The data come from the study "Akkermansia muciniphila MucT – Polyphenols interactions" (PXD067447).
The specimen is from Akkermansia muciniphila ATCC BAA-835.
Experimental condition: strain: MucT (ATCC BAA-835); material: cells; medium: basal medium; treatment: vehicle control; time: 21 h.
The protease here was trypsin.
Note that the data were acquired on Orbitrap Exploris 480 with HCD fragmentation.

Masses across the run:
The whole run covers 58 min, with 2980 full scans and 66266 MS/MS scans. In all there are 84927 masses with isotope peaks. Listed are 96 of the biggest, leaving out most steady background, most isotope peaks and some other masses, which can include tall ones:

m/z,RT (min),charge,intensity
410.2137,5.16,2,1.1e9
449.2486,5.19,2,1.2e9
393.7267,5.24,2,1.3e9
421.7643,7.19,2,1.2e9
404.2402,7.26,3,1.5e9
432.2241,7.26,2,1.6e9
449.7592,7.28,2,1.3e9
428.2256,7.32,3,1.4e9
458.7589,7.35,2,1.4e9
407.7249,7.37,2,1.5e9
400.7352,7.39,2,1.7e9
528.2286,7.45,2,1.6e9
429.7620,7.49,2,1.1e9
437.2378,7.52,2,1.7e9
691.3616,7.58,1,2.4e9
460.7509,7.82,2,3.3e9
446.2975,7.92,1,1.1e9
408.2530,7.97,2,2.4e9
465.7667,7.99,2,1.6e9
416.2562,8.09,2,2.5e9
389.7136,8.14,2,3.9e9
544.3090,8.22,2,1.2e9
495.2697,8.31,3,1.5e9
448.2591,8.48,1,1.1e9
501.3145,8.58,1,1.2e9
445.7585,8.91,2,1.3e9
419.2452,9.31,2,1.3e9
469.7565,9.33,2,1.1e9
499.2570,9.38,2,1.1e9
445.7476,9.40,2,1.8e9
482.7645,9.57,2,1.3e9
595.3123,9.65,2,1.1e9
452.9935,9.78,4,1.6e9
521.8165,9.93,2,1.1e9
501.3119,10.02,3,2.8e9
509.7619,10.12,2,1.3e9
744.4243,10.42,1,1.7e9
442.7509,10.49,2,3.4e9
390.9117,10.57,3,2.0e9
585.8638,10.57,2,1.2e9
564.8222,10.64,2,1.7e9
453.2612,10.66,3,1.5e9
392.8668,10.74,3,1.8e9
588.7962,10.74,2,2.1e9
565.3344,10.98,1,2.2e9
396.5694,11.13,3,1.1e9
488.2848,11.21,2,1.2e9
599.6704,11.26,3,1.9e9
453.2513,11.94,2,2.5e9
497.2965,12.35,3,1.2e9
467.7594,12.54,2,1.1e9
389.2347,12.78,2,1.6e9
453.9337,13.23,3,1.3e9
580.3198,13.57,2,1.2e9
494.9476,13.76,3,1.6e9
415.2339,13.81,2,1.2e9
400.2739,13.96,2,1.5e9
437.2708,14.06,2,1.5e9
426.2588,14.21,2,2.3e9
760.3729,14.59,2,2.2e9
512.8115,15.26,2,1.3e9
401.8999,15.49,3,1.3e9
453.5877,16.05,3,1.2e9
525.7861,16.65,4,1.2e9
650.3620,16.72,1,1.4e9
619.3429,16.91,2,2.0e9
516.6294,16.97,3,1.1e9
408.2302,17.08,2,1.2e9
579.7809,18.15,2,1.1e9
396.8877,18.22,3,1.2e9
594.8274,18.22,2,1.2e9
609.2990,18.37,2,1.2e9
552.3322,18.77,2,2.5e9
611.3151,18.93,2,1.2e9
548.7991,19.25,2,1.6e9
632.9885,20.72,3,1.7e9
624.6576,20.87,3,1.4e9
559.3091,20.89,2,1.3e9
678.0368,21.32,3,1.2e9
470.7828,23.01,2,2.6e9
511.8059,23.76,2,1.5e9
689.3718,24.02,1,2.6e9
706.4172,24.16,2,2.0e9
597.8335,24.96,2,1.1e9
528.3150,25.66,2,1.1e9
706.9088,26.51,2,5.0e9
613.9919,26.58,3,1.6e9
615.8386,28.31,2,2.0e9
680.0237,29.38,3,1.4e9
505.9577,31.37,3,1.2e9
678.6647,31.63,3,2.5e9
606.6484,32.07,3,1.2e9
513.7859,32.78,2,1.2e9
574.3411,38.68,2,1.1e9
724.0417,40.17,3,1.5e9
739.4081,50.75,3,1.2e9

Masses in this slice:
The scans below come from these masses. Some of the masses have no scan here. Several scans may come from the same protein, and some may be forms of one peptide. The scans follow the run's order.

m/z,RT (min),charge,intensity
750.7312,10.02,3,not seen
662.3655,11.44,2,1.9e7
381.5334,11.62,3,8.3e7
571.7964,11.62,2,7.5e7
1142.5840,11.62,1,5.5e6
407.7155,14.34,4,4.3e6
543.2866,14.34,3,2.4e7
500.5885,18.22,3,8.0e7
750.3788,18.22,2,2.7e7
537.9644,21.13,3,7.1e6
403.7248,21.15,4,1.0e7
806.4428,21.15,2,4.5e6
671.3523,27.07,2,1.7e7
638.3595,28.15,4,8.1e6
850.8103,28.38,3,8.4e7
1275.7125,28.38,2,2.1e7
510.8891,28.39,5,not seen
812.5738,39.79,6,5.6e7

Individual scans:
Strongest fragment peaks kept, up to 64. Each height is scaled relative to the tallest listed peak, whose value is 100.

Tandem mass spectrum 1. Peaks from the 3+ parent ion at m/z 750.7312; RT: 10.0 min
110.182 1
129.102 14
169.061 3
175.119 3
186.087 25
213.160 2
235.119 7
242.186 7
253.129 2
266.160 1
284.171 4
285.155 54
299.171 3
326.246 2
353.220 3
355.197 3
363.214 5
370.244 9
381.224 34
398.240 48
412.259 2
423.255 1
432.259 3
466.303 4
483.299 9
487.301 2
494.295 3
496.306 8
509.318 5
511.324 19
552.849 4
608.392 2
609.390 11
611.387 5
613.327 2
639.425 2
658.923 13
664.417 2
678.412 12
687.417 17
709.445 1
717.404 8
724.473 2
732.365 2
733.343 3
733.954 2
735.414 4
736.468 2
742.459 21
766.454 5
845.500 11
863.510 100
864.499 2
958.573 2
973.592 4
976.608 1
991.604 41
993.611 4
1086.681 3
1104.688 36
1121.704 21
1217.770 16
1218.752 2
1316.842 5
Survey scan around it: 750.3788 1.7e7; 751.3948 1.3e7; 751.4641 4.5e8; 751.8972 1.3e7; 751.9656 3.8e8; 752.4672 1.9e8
Annotated peaks:
  613.327 y11++
  129.102 y1-H2O
Peptide call: LAKEQNKPDPLANEKPAEEK with an M+1 precursor
Estimated probability: 50%
Competing matches: LAKEQN(deam)KPDPLANEKPAEEK, probability 5%

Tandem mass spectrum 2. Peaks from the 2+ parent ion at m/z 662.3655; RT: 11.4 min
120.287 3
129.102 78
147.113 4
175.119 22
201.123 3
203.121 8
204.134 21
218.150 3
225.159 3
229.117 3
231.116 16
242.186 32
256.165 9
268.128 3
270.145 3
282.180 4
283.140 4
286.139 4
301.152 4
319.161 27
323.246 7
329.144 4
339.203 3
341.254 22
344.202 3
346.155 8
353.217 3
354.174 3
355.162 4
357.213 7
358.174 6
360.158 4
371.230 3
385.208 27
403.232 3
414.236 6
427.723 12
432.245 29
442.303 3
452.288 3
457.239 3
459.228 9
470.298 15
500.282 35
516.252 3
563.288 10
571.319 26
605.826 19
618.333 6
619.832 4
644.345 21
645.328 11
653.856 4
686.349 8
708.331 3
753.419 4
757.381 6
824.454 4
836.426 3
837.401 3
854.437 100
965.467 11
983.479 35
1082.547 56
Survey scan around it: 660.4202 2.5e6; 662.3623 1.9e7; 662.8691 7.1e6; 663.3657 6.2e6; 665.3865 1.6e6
Annotated peaks:
  147.113 y1
  218.150 y2
  403.232 y4
  500.282 y5
  571.319 y6
  686.349 y7
  757.381 y8
  854.437 y9
  427.723 y9++
  983.479 y10
  1082.547 y11
  605.826 y12++
  242.186 b2
  341.254 b3
  470.298 b4
  753.419 b7
  824.454 b8
  129.102 y1-H2O
  201.123 y2-NH3
  836.426 y9-H2O
  965.467 y10-H2O
  225.159 b2-NH3
  323.246 b3-H2O
  452.288 b4-H2O
  442.303 a4
  653.856 precursor-NH3++
  229.117 int(VE)
  283.140 int(PGQ)
  339.203 int(KVE-H2O)
  354.174 int(APGQ)
  355.162 int(PADA)
  357.213 int(KVE)
Peptide call: LKVEPADAPGQAK
Estimated probability: 99%

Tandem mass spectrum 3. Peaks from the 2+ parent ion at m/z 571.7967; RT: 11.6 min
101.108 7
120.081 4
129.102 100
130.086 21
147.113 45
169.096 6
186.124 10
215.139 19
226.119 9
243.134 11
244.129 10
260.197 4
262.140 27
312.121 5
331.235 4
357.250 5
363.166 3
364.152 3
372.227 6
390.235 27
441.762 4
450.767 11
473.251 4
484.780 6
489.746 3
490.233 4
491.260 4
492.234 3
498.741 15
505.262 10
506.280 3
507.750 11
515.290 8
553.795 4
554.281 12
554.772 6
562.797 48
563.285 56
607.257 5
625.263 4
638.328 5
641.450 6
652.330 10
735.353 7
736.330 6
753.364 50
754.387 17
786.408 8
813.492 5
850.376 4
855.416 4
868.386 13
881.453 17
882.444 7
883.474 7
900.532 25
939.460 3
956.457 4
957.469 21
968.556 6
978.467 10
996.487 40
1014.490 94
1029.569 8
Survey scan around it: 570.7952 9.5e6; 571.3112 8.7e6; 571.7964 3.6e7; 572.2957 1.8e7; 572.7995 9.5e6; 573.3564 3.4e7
Annotated peaks:
  147.113 y1
  262.140 y2
  390.235 y3
  505.262 y4
  652.330 y5
  957.469 y8
  1014.490 y9
  507.750 y9++
  186.124 b2
  491.260 b5
  638.328 b6
  753.364 b7
  881.453 b8
  996.487 b9
  498.741 b9++
  129.102 y1-H2O
  130.086 y1-NH3
  244.129 y2-H2O
  372.227 y3-H2O
  882.444 y7-H2O
  939.460 y8-H2O
  169.096 b2-NH3
  226.119 b3-NH3
  473.251 b5-H2O
  735.353 b7-H2O
  736.330 b7-NH3
  978.467 b9-H2O
  490.233 b9-NH3++
  101.108 a1
  562.797 precursor-H2O++
  563.285 precursor-NH3++
  363.166 int(GGFT)
  364.152 int(TFD)
  120.081 Imm-F
Peptide call: KGGFTFDKDK
Estimated probability: 99%

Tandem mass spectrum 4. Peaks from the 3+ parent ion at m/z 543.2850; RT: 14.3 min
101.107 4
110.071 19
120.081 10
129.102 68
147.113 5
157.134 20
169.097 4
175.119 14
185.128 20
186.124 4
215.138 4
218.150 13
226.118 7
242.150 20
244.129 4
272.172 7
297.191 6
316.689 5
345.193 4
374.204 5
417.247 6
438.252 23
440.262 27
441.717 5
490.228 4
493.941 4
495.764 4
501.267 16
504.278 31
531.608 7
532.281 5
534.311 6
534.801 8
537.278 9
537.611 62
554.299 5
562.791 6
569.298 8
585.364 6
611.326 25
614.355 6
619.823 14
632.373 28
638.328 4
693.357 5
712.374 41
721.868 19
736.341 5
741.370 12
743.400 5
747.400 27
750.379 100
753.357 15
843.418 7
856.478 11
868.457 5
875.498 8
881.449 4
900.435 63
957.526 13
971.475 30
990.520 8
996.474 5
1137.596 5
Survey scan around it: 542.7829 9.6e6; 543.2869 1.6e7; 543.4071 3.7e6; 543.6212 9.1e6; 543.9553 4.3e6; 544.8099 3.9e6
Compared with scan 3, this peptide measures about 485.25 Da heavier. Shared peaks include scan 3's b2, b6, b7, b8 and b9. Shifted by that mass: scan 3's y1 to 632.373 (y5 here), y2 to 747.400 (y6 here), y3 to 875.498 (y7 here), y4 to 990.520 (y8 here), y5 to 1137.596 (y9 here).
Annotated peaks:
  175.119 y1
  417.247 y3
  504.278 y4
  632.373 y5
  316.689 y5++
  747.400 y6
  374.204 y6++
  875.498 y7
  438.252 y7++
  990.520 y8
  495.764 y8++
  1137.596 y9
  569.298 y9++
  619.823 y10++
  693.357 y11++
  721.868 y12++
  750.379 y13++
  186.124 b2
  638.328 b6
  753.357 b7
  881.449 b8
  996.474 b9
  562.791 b10++
  244.129 y4-NH3++
  741.370 y13-H2O++
  169.097 b2-NH3
  226.118 b3-NH3
  490.228 b9-NH3++
  101.107 a1
  537.278 precursor-H2O+++
  537.611 precursor-NH3+++
  120.081 Imm-F
Peptide call: KGGFTFDKDKSIER
Estimated probability: 99%
Probably co-isolated: IAGMTGNPAPR, charge 2, m/z 542.78; its peaks: b2 185.128, b3 242.150, y2 272.172, y4 440.262, y6 611.326, y7 712.374, y8 843.418, y9 900.435, y10 971.475

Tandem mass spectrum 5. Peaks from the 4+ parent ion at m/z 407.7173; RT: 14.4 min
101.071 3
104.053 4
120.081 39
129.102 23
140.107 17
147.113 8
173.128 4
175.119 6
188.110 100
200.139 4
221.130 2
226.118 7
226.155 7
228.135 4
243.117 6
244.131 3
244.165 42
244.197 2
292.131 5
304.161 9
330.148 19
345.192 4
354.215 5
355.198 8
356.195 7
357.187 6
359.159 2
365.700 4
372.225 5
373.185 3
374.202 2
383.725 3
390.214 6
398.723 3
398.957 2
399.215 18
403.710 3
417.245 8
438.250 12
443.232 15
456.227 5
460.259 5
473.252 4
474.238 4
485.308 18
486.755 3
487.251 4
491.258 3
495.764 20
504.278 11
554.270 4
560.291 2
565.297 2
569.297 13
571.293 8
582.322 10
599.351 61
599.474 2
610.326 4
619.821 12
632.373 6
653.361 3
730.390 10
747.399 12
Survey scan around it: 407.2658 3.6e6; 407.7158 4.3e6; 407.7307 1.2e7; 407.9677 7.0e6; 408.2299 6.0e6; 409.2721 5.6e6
The same neutral mass as scan 4, at another charge and at about the same time. Recurring here: that scan's y4, y5, y6, y6++, y7++, y8++, y9++ and y10++.
Annotated peaks:
  175.119 y1
  304.161 y2
  417.245 y3
  504.278 y4
  632.373 y5
  747.399 y6
  374.202 y6++
  438.250 y7++
  495.764 y8++
  569.297 y9++
  619.821 y10++
  390.214 b4
  491.258 b5
  487.251 y4-NH3
  244.131 y4-NH3++
  486.755 y8-H2O++
  560.291 y9-H2O++
  226.118 b3-NH3
  373.185 b4-NH3
  473.252 b5-H2O
  474.238 b5-NH3
  372.225 int(KDK)
  120.081 Imm-F
Peptide call: KGGFTFDKDKSIER
Estimated probability: 99%

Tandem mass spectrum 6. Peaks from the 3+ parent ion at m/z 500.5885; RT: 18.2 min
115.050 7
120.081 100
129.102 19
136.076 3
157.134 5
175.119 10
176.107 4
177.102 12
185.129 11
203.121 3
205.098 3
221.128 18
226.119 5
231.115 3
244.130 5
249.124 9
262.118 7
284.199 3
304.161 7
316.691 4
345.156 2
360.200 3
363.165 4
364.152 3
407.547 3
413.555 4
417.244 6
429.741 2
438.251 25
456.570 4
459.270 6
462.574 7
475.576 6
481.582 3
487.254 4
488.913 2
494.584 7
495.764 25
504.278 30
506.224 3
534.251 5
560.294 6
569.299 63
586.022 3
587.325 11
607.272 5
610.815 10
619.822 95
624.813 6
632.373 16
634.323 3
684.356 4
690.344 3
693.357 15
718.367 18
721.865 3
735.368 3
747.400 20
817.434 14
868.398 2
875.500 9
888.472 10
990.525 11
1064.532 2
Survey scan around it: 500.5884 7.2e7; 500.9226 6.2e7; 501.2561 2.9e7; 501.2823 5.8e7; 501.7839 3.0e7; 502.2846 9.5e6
Against scan 4, the neutral mass is about 128.09 Da lighter. Shared peaks include scan 4's y7, y7++, y8, y8++, y9++, y10++, y11++ and y12++.
Annotated peaks:
  175.119 y1
  304.161 y2
  417.244 y3
  504.278 y4
  632.373 y5
  316.691 y5++
  747.400 y6
  875.500 y7
  438.251 y7++
  990.525 y8
  495.764 y8++
  569.299 y9++
  619.822 y10++
  693.357 y11++
  462.574 y11+++
  721.865 y12++
  481.582 y12+++
  115.050 b2
  262.118 b3
  363.165 b4
  487.254 y4-NH3
  244.130 y4-NH3++
  429.741 y7-NH3++
  560.294 y9-H2O++
  610.815 y10-H2O++
  684.356 y11-H2O++
  345.156 b4-H2O
  494.584 precursor-H2O+++
  177.102 int(GF-CO)
  205.098 int(GF)
  221.128 int(FT-CO)
  231.115 int(FT-H2O)
  249.124 int(FT)
  364.152 int(TFD)
  506.224 int(FDKD)
  120.081 Imm-F
Peptide call: GGFTFDKDKSIER
Estimated probability: 99%
Probably co-isolated: IAVMQVQGR, charge 2, m/z 501.28; its peaks: b2 185.129, b3 284.199, y3 360.200, y4 459.270, y5 587.325, y6 718.367, y7 817.434, y8 888.472

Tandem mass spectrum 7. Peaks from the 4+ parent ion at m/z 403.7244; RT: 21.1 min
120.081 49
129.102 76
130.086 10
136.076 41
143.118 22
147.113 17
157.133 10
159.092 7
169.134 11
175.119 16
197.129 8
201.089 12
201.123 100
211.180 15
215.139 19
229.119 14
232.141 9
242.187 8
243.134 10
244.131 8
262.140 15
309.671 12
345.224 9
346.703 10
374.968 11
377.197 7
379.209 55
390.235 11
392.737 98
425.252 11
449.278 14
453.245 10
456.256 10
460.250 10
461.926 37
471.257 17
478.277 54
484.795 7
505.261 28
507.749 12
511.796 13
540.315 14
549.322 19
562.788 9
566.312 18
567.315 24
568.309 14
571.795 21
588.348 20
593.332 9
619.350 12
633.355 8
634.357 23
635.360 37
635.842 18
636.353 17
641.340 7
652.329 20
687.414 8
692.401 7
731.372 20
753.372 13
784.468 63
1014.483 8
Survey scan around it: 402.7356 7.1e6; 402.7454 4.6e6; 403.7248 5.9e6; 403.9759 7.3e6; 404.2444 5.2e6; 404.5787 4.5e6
Compared with scan 3, the neutral mass is about 469.29 Da heavier. Shared peaks include that scan's y1, y2, y3, y4, y5, y9 and y9++.
Annotated peaks:
  147.113 y1
  262.140 y2
  390.235 y3
  505.261 y4
  652.329 y5
  753.372 y6
  377.197 y6++
  1014.483 y9
  507.749 y9++
  571.795 y10++
  635.842 y11++
  461.926 y12+++
  374.968 y13++++
  229.119 b2
  129.102 y1-H2O
  130.086 y1-NH3
  244.131 y2-H2O
  562.788 y10-H2O++
  201.123 a2
  120.081 Imm-F
Peptide call: DLLKKGGFTFDKDK
Estimated probability: 99%
Probably co-isolated: LKGGDPYVFGR, charge 3, m/z 403.55; its peaks: y1 175.119, y2 232.141, b2 242.187, y3 379.209, b5 471.257, y4 478.277, b6 568.309, y5 641.340, b7 731.372

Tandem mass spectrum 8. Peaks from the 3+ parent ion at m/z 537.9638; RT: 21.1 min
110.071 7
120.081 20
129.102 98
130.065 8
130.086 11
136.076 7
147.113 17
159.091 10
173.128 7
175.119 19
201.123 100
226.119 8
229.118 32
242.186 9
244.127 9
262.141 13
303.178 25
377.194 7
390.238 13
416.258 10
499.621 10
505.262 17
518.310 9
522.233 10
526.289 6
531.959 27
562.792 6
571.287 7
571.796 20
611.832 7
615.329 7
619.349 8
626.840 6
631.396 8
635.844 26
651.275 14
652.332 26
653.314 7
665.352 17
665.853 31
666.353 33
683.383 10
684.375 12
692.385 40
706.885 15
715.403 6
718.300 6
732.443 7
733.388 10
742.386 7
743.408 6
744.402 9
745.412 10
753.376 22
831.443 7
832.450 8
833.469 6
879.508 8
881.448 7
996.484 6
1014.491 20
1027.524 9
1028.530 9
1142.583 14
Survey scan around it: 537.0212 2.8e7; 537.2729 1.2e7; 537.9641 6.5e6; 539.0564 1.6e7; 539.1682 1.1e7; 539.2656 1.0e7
The same neutral mass as scan 7, in a different charge state and at about the same time. Shared peaks include that scan's y3, y4, y5, y6, y6++, y9, y10++ and y11++.
Annotated peaks:
  147.113 y1
  262.141 y2
  390.238 y3
  505.262 y4
  652.332 y5
  753.376 y6
  377.194 y6++
  1014.491 y9
  1142.583 y10
  571.796 y10++
  635.844 y11++
  692.385 y12++
  499.621 y13+++
  229.118 b2
  611.832 b11++
  733.388 b13++
  129.102 y1-H2O
  130.086 y1-NH3
  244.127 y2-H2O
  996.484 y9-H2O
  562.792 y10-H2O++
  626.840 y11-H2O++
  683.383 y12-H2O++
  201.123 a2
  531.959 precursor-H2O+++
  242.186 int(LK)
  120.081 Imm-F
Peptide call: DLLKKGGFTFDKDK
Estimated probability: 99%

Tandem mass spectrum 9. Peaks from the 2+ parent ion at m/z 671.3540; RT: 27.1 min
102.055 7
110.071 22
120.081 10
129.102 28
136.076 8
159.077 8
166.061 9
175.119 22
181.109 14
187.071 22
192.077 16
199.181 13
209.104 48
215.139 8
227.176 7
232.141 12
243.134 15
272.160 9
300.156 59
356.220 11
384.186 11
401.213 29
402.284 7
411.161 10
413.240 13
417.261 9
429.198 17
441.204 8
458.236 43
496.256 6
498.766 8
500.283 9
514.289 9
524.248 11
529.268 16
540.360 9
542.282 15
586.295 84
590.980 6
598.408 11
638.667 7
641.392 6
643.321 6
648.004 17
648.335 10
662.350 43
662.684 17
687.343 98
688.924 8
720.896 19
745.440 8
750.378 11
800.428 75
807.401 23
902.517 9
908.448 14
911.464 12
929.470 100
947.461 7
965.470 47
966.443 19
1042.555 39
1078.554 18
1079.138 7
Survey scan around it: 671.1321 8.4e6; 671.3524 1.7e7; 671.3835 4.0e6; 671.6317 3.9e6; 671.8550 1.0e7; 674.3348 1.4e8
Annotated peaks:
  175.119 y1
  232.141 y2
  458.236 y4
  529.268 y5
  586.295 y6
  687.343 y7
  800.428 y8
  929.470 y9
  1042.555 y10
  187.071 b2
  300.156 b3
  413.240 b4
  542.282 b5
  911.464 y9-H2O
  159.077 a2
  272.160 a3
  514.289 a5
  662.350 precursor-H2O++
  199.181 int(II-CO)
  215.139 int(LT)
  227.176 int(II)
  243.134 int(EI)
  356.220 int(EII)
  102.055 Imm-E
Peptide call: GEIIELTGAPEGR
Estimated probability: 99%

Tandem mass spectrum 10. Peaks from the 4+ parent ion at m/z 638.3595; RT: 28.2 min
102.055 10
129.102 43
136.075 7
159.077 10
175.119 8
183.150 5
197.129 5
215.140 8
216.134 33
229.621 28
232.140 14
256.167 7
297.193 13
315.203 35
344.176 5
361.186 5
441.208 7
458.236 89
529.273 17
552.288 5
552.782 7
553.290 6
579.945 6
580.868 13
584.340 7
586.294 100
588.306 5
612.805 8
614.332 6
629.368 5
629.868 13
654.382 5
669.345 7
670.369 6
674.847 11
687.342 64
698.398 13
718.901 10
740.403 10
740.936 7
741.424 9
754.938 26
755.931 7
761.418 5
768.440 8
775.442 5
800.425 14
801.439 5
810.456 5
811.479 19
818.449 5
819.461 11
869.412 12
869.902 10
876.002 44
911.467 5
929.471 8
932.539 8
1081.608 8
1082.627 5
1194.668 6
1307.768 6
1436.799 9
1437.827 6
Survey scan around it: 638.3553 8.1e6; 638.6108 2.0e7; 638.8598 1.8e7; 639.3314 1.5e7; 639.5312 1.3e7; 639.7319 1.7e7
Relative to scan 9, the neutral mass is about 1208.72 Da heavier. Recurring here: that scan's y1, y2, y4, y5, y6, y7, y8 and y9.
Annotated peaks:
  175.119 y1
  232.140 y2
  361.186 y3
  458.236 y4
  229.621 y4++
  529.273 y5
  586.294 y6
  687.342 y7
  344.176 y7++
  800.425 y8
  929.471 y9
  216.134 b2
  315.203 b3
  698.398 b13++
  754.938 b14++
  811.479 b15++
  876.002 b16++
  584.340 b16+++
  932.539 b17++
  441.208 y4-NH3
  911.467 y9-H2O
  297.193 b3-H2O
  159.077 int(TG)
  197.129 int(VP)
  215.140 int(LT)
  102.055 Imm-E
Peptide call: SKVPLKDELAKGEIIELTGAPEGR
Estimated probability: 99%

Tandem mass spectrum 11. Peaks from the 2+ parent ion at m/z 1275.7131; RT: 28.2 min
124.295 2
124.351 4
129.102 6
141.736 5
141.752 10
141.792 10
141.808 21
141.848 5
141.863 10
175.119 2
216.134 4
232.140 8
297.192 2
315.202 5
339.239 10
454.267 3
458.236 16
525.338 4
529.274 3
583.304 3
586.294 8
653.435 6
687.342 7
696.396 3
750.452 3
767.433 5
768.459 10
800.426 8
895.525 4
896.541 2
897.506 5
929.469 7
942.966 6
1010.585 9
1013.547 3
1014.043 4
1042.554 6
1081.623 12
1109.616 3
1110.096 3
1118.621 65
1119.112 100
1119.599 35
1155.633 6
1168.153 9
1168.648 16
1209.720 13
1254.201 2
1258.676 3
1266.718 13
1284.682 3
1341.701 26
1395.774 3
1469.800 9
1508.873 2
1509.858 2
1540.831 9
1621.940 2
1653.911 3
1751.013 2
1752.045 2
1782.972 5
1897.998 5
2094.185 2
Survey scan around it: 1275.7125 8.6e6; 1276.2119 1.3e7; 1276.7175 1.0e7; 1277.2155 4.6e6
Same neutral mass as scan 10, in a different charge state and at about the same time. Recurring here: that scan's y1, y2, y4, y5, y6, y7, y8 and y9.
Annotated peaks:
  175.119 y1
  232.140 y2
  458.236 y4
  529.274 y5
  586.294 y6
  687.342 y7
  800.426 y8
  929.469 y9
  1042.554 y10
  1155.633 y11
  1284.682 y12
  1341.701 y13
  1469.800 y14
  1540.831 y15
  1653.911 y16
  1782.972 y17
  1897.998 y18
  1013.547 y19++
  1118.621 y21++
  1168.153 y22++
  216.134 b2
  315.202 b3
  525.338 b5
  653.435 b6
  768.459 b7
  897.506 b8
  1010.585 b9
  1081.623 b10
  1209.720 b11
  1395.774 b13
  1508.873 b14
  1621.940 b15
  1751.013 b16
  1109.616 y21-H2O++
  1110.096 y21-NH3++
  297.192 b3-H2O
  750.452 b7-H2O
  339.239 int(PLK)
  454.267 int(PLKD)
  583.304 int(PLKDE)
  696.396 int(PLKDEL)
  1014.043 y19++ M+1
  1168.648 y22++ M+1
Peptide call: SKVPLKDELAKGEIIELTGAPEGR
Estimated probability: 99%

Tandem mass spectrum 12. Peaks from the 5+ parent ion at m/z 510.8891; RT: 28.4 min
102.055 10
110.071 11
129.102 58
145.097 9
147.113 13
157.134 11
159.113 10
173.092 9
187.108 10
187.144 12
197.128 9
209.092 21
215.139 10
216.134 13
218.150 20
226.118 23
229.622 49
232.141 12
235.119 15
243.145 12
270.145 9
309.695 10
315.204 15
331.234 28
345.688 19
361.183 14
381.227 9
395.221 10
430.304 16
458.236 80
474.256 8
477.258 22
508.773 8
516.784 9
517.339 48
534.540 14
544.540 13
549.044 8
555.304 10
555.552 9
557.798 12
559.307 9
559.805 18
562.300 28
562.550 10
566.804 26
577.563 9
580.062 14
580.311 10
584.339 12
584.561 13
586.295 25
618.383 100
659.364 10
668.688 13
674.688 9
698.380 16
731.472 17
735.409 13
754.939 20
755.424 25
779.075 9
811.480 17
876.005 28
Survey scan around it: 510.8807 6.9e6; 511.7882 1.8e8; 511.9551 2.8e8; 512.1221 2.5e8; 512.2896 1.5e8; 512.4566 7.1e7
The same neutral mass as scan 10, at another charge and at about the same time. Shared peaks include that scan's b15++, b16++, b16+++, y2, y3, y4, y4++ and y6.
Annotated peaks:
  232.141 y2
  361.183 y3
  458.236 y4
  229.622 y4++
  586.295 y6
  735.409 y14++
  216.134 b2
  315.204 b3
  754.939 b14++
  811.480 b15++
  876.005 b16++
  584.339 b16+++
  226.118 int(GAP)
  102.055 Imm-E
Peptide call: SKVPLKDELAKGEIIELTGAPEGR
Estimated probability: 90%

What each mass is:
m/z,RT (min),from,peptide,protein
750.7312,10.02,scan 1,LAKEQNKPDPLANEKPAEEK with an M+1 precursor (uncertain),"Carboxyl-terminal protease (B2UM07), if the peptide is right"
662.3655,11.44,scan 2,LKVEPADAPGQAK,Carboxyl-terminal protease (B2UM07)
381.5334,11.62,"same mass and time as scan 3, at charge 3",KGGFTFDKDK,Carboxyl-terminal protease (B2UM07)
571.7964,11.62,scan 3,KGGFTFDKDK,Carboxyl-terminal protease (B2UM07)
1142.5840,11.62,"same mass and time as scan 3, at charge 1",KGGFTFDKDK,Carboxyl-terminal protease (B2UM07)
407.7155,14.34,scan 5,KGGFTFDKDKSIER,Carboxyl-terminal protease (B2UM07)
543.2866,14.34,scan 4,KGGFTFDKDKSIER,Carboxyl-terminal protease (B2UM07)
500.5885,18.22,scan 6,GGFTFDKDKSIER,Carboxyl-terminal protease (B2UM07)
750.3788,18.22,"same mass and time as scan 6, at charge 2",GGFTFDKDKSIER,Carboxyl-terminal protease (B2UM07)
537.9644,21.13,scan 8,DLLKKGGFTFDKDK,Carboxyl-terminal protease (B2UM07)
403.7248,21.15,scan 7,DLLKKGGFTFDKDK,Carboxyl-terminal protease (B2UM07)
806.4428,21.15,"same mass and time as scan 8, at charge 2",DLLKKGGFTFDKDK,Carboxyl-terminal protease (B2UM07)
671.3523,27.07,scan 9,GEIIELTGAPEGR,Carboxyl-terminal protease (B2UM07)
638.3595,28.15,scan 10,SKVPLKDELAKGEIIELTGAPEGR,Carboxyl-terminal protease (B2UM07)
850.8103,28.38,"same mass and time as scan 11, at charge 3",SKVPLKDELAKGEIIELTGAPEGR,Carboxyl-terminal protease (B2UM07)
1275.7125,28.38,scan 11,SKVPLKDELAKGEIIELTGAPEGR,Carboxyl-terminal protease (B2UM07)
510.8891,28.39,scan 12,SKVPLKDELAKGEIIELTGAPEGR,Carboxyl-terminal protease (B2UM07)
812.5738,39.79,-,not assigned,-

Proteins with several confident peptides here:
- Scans 2, 3, 4, 5, 6, 7, 8, 9, 10, 11 and 12: 7 peptides of Carboxyl-terminal protease (Amuc_1631, B2UM07). These scans cover residues 134-151, 339-351 and 358-381 of its 748 residues. Scan 1 may belong here too.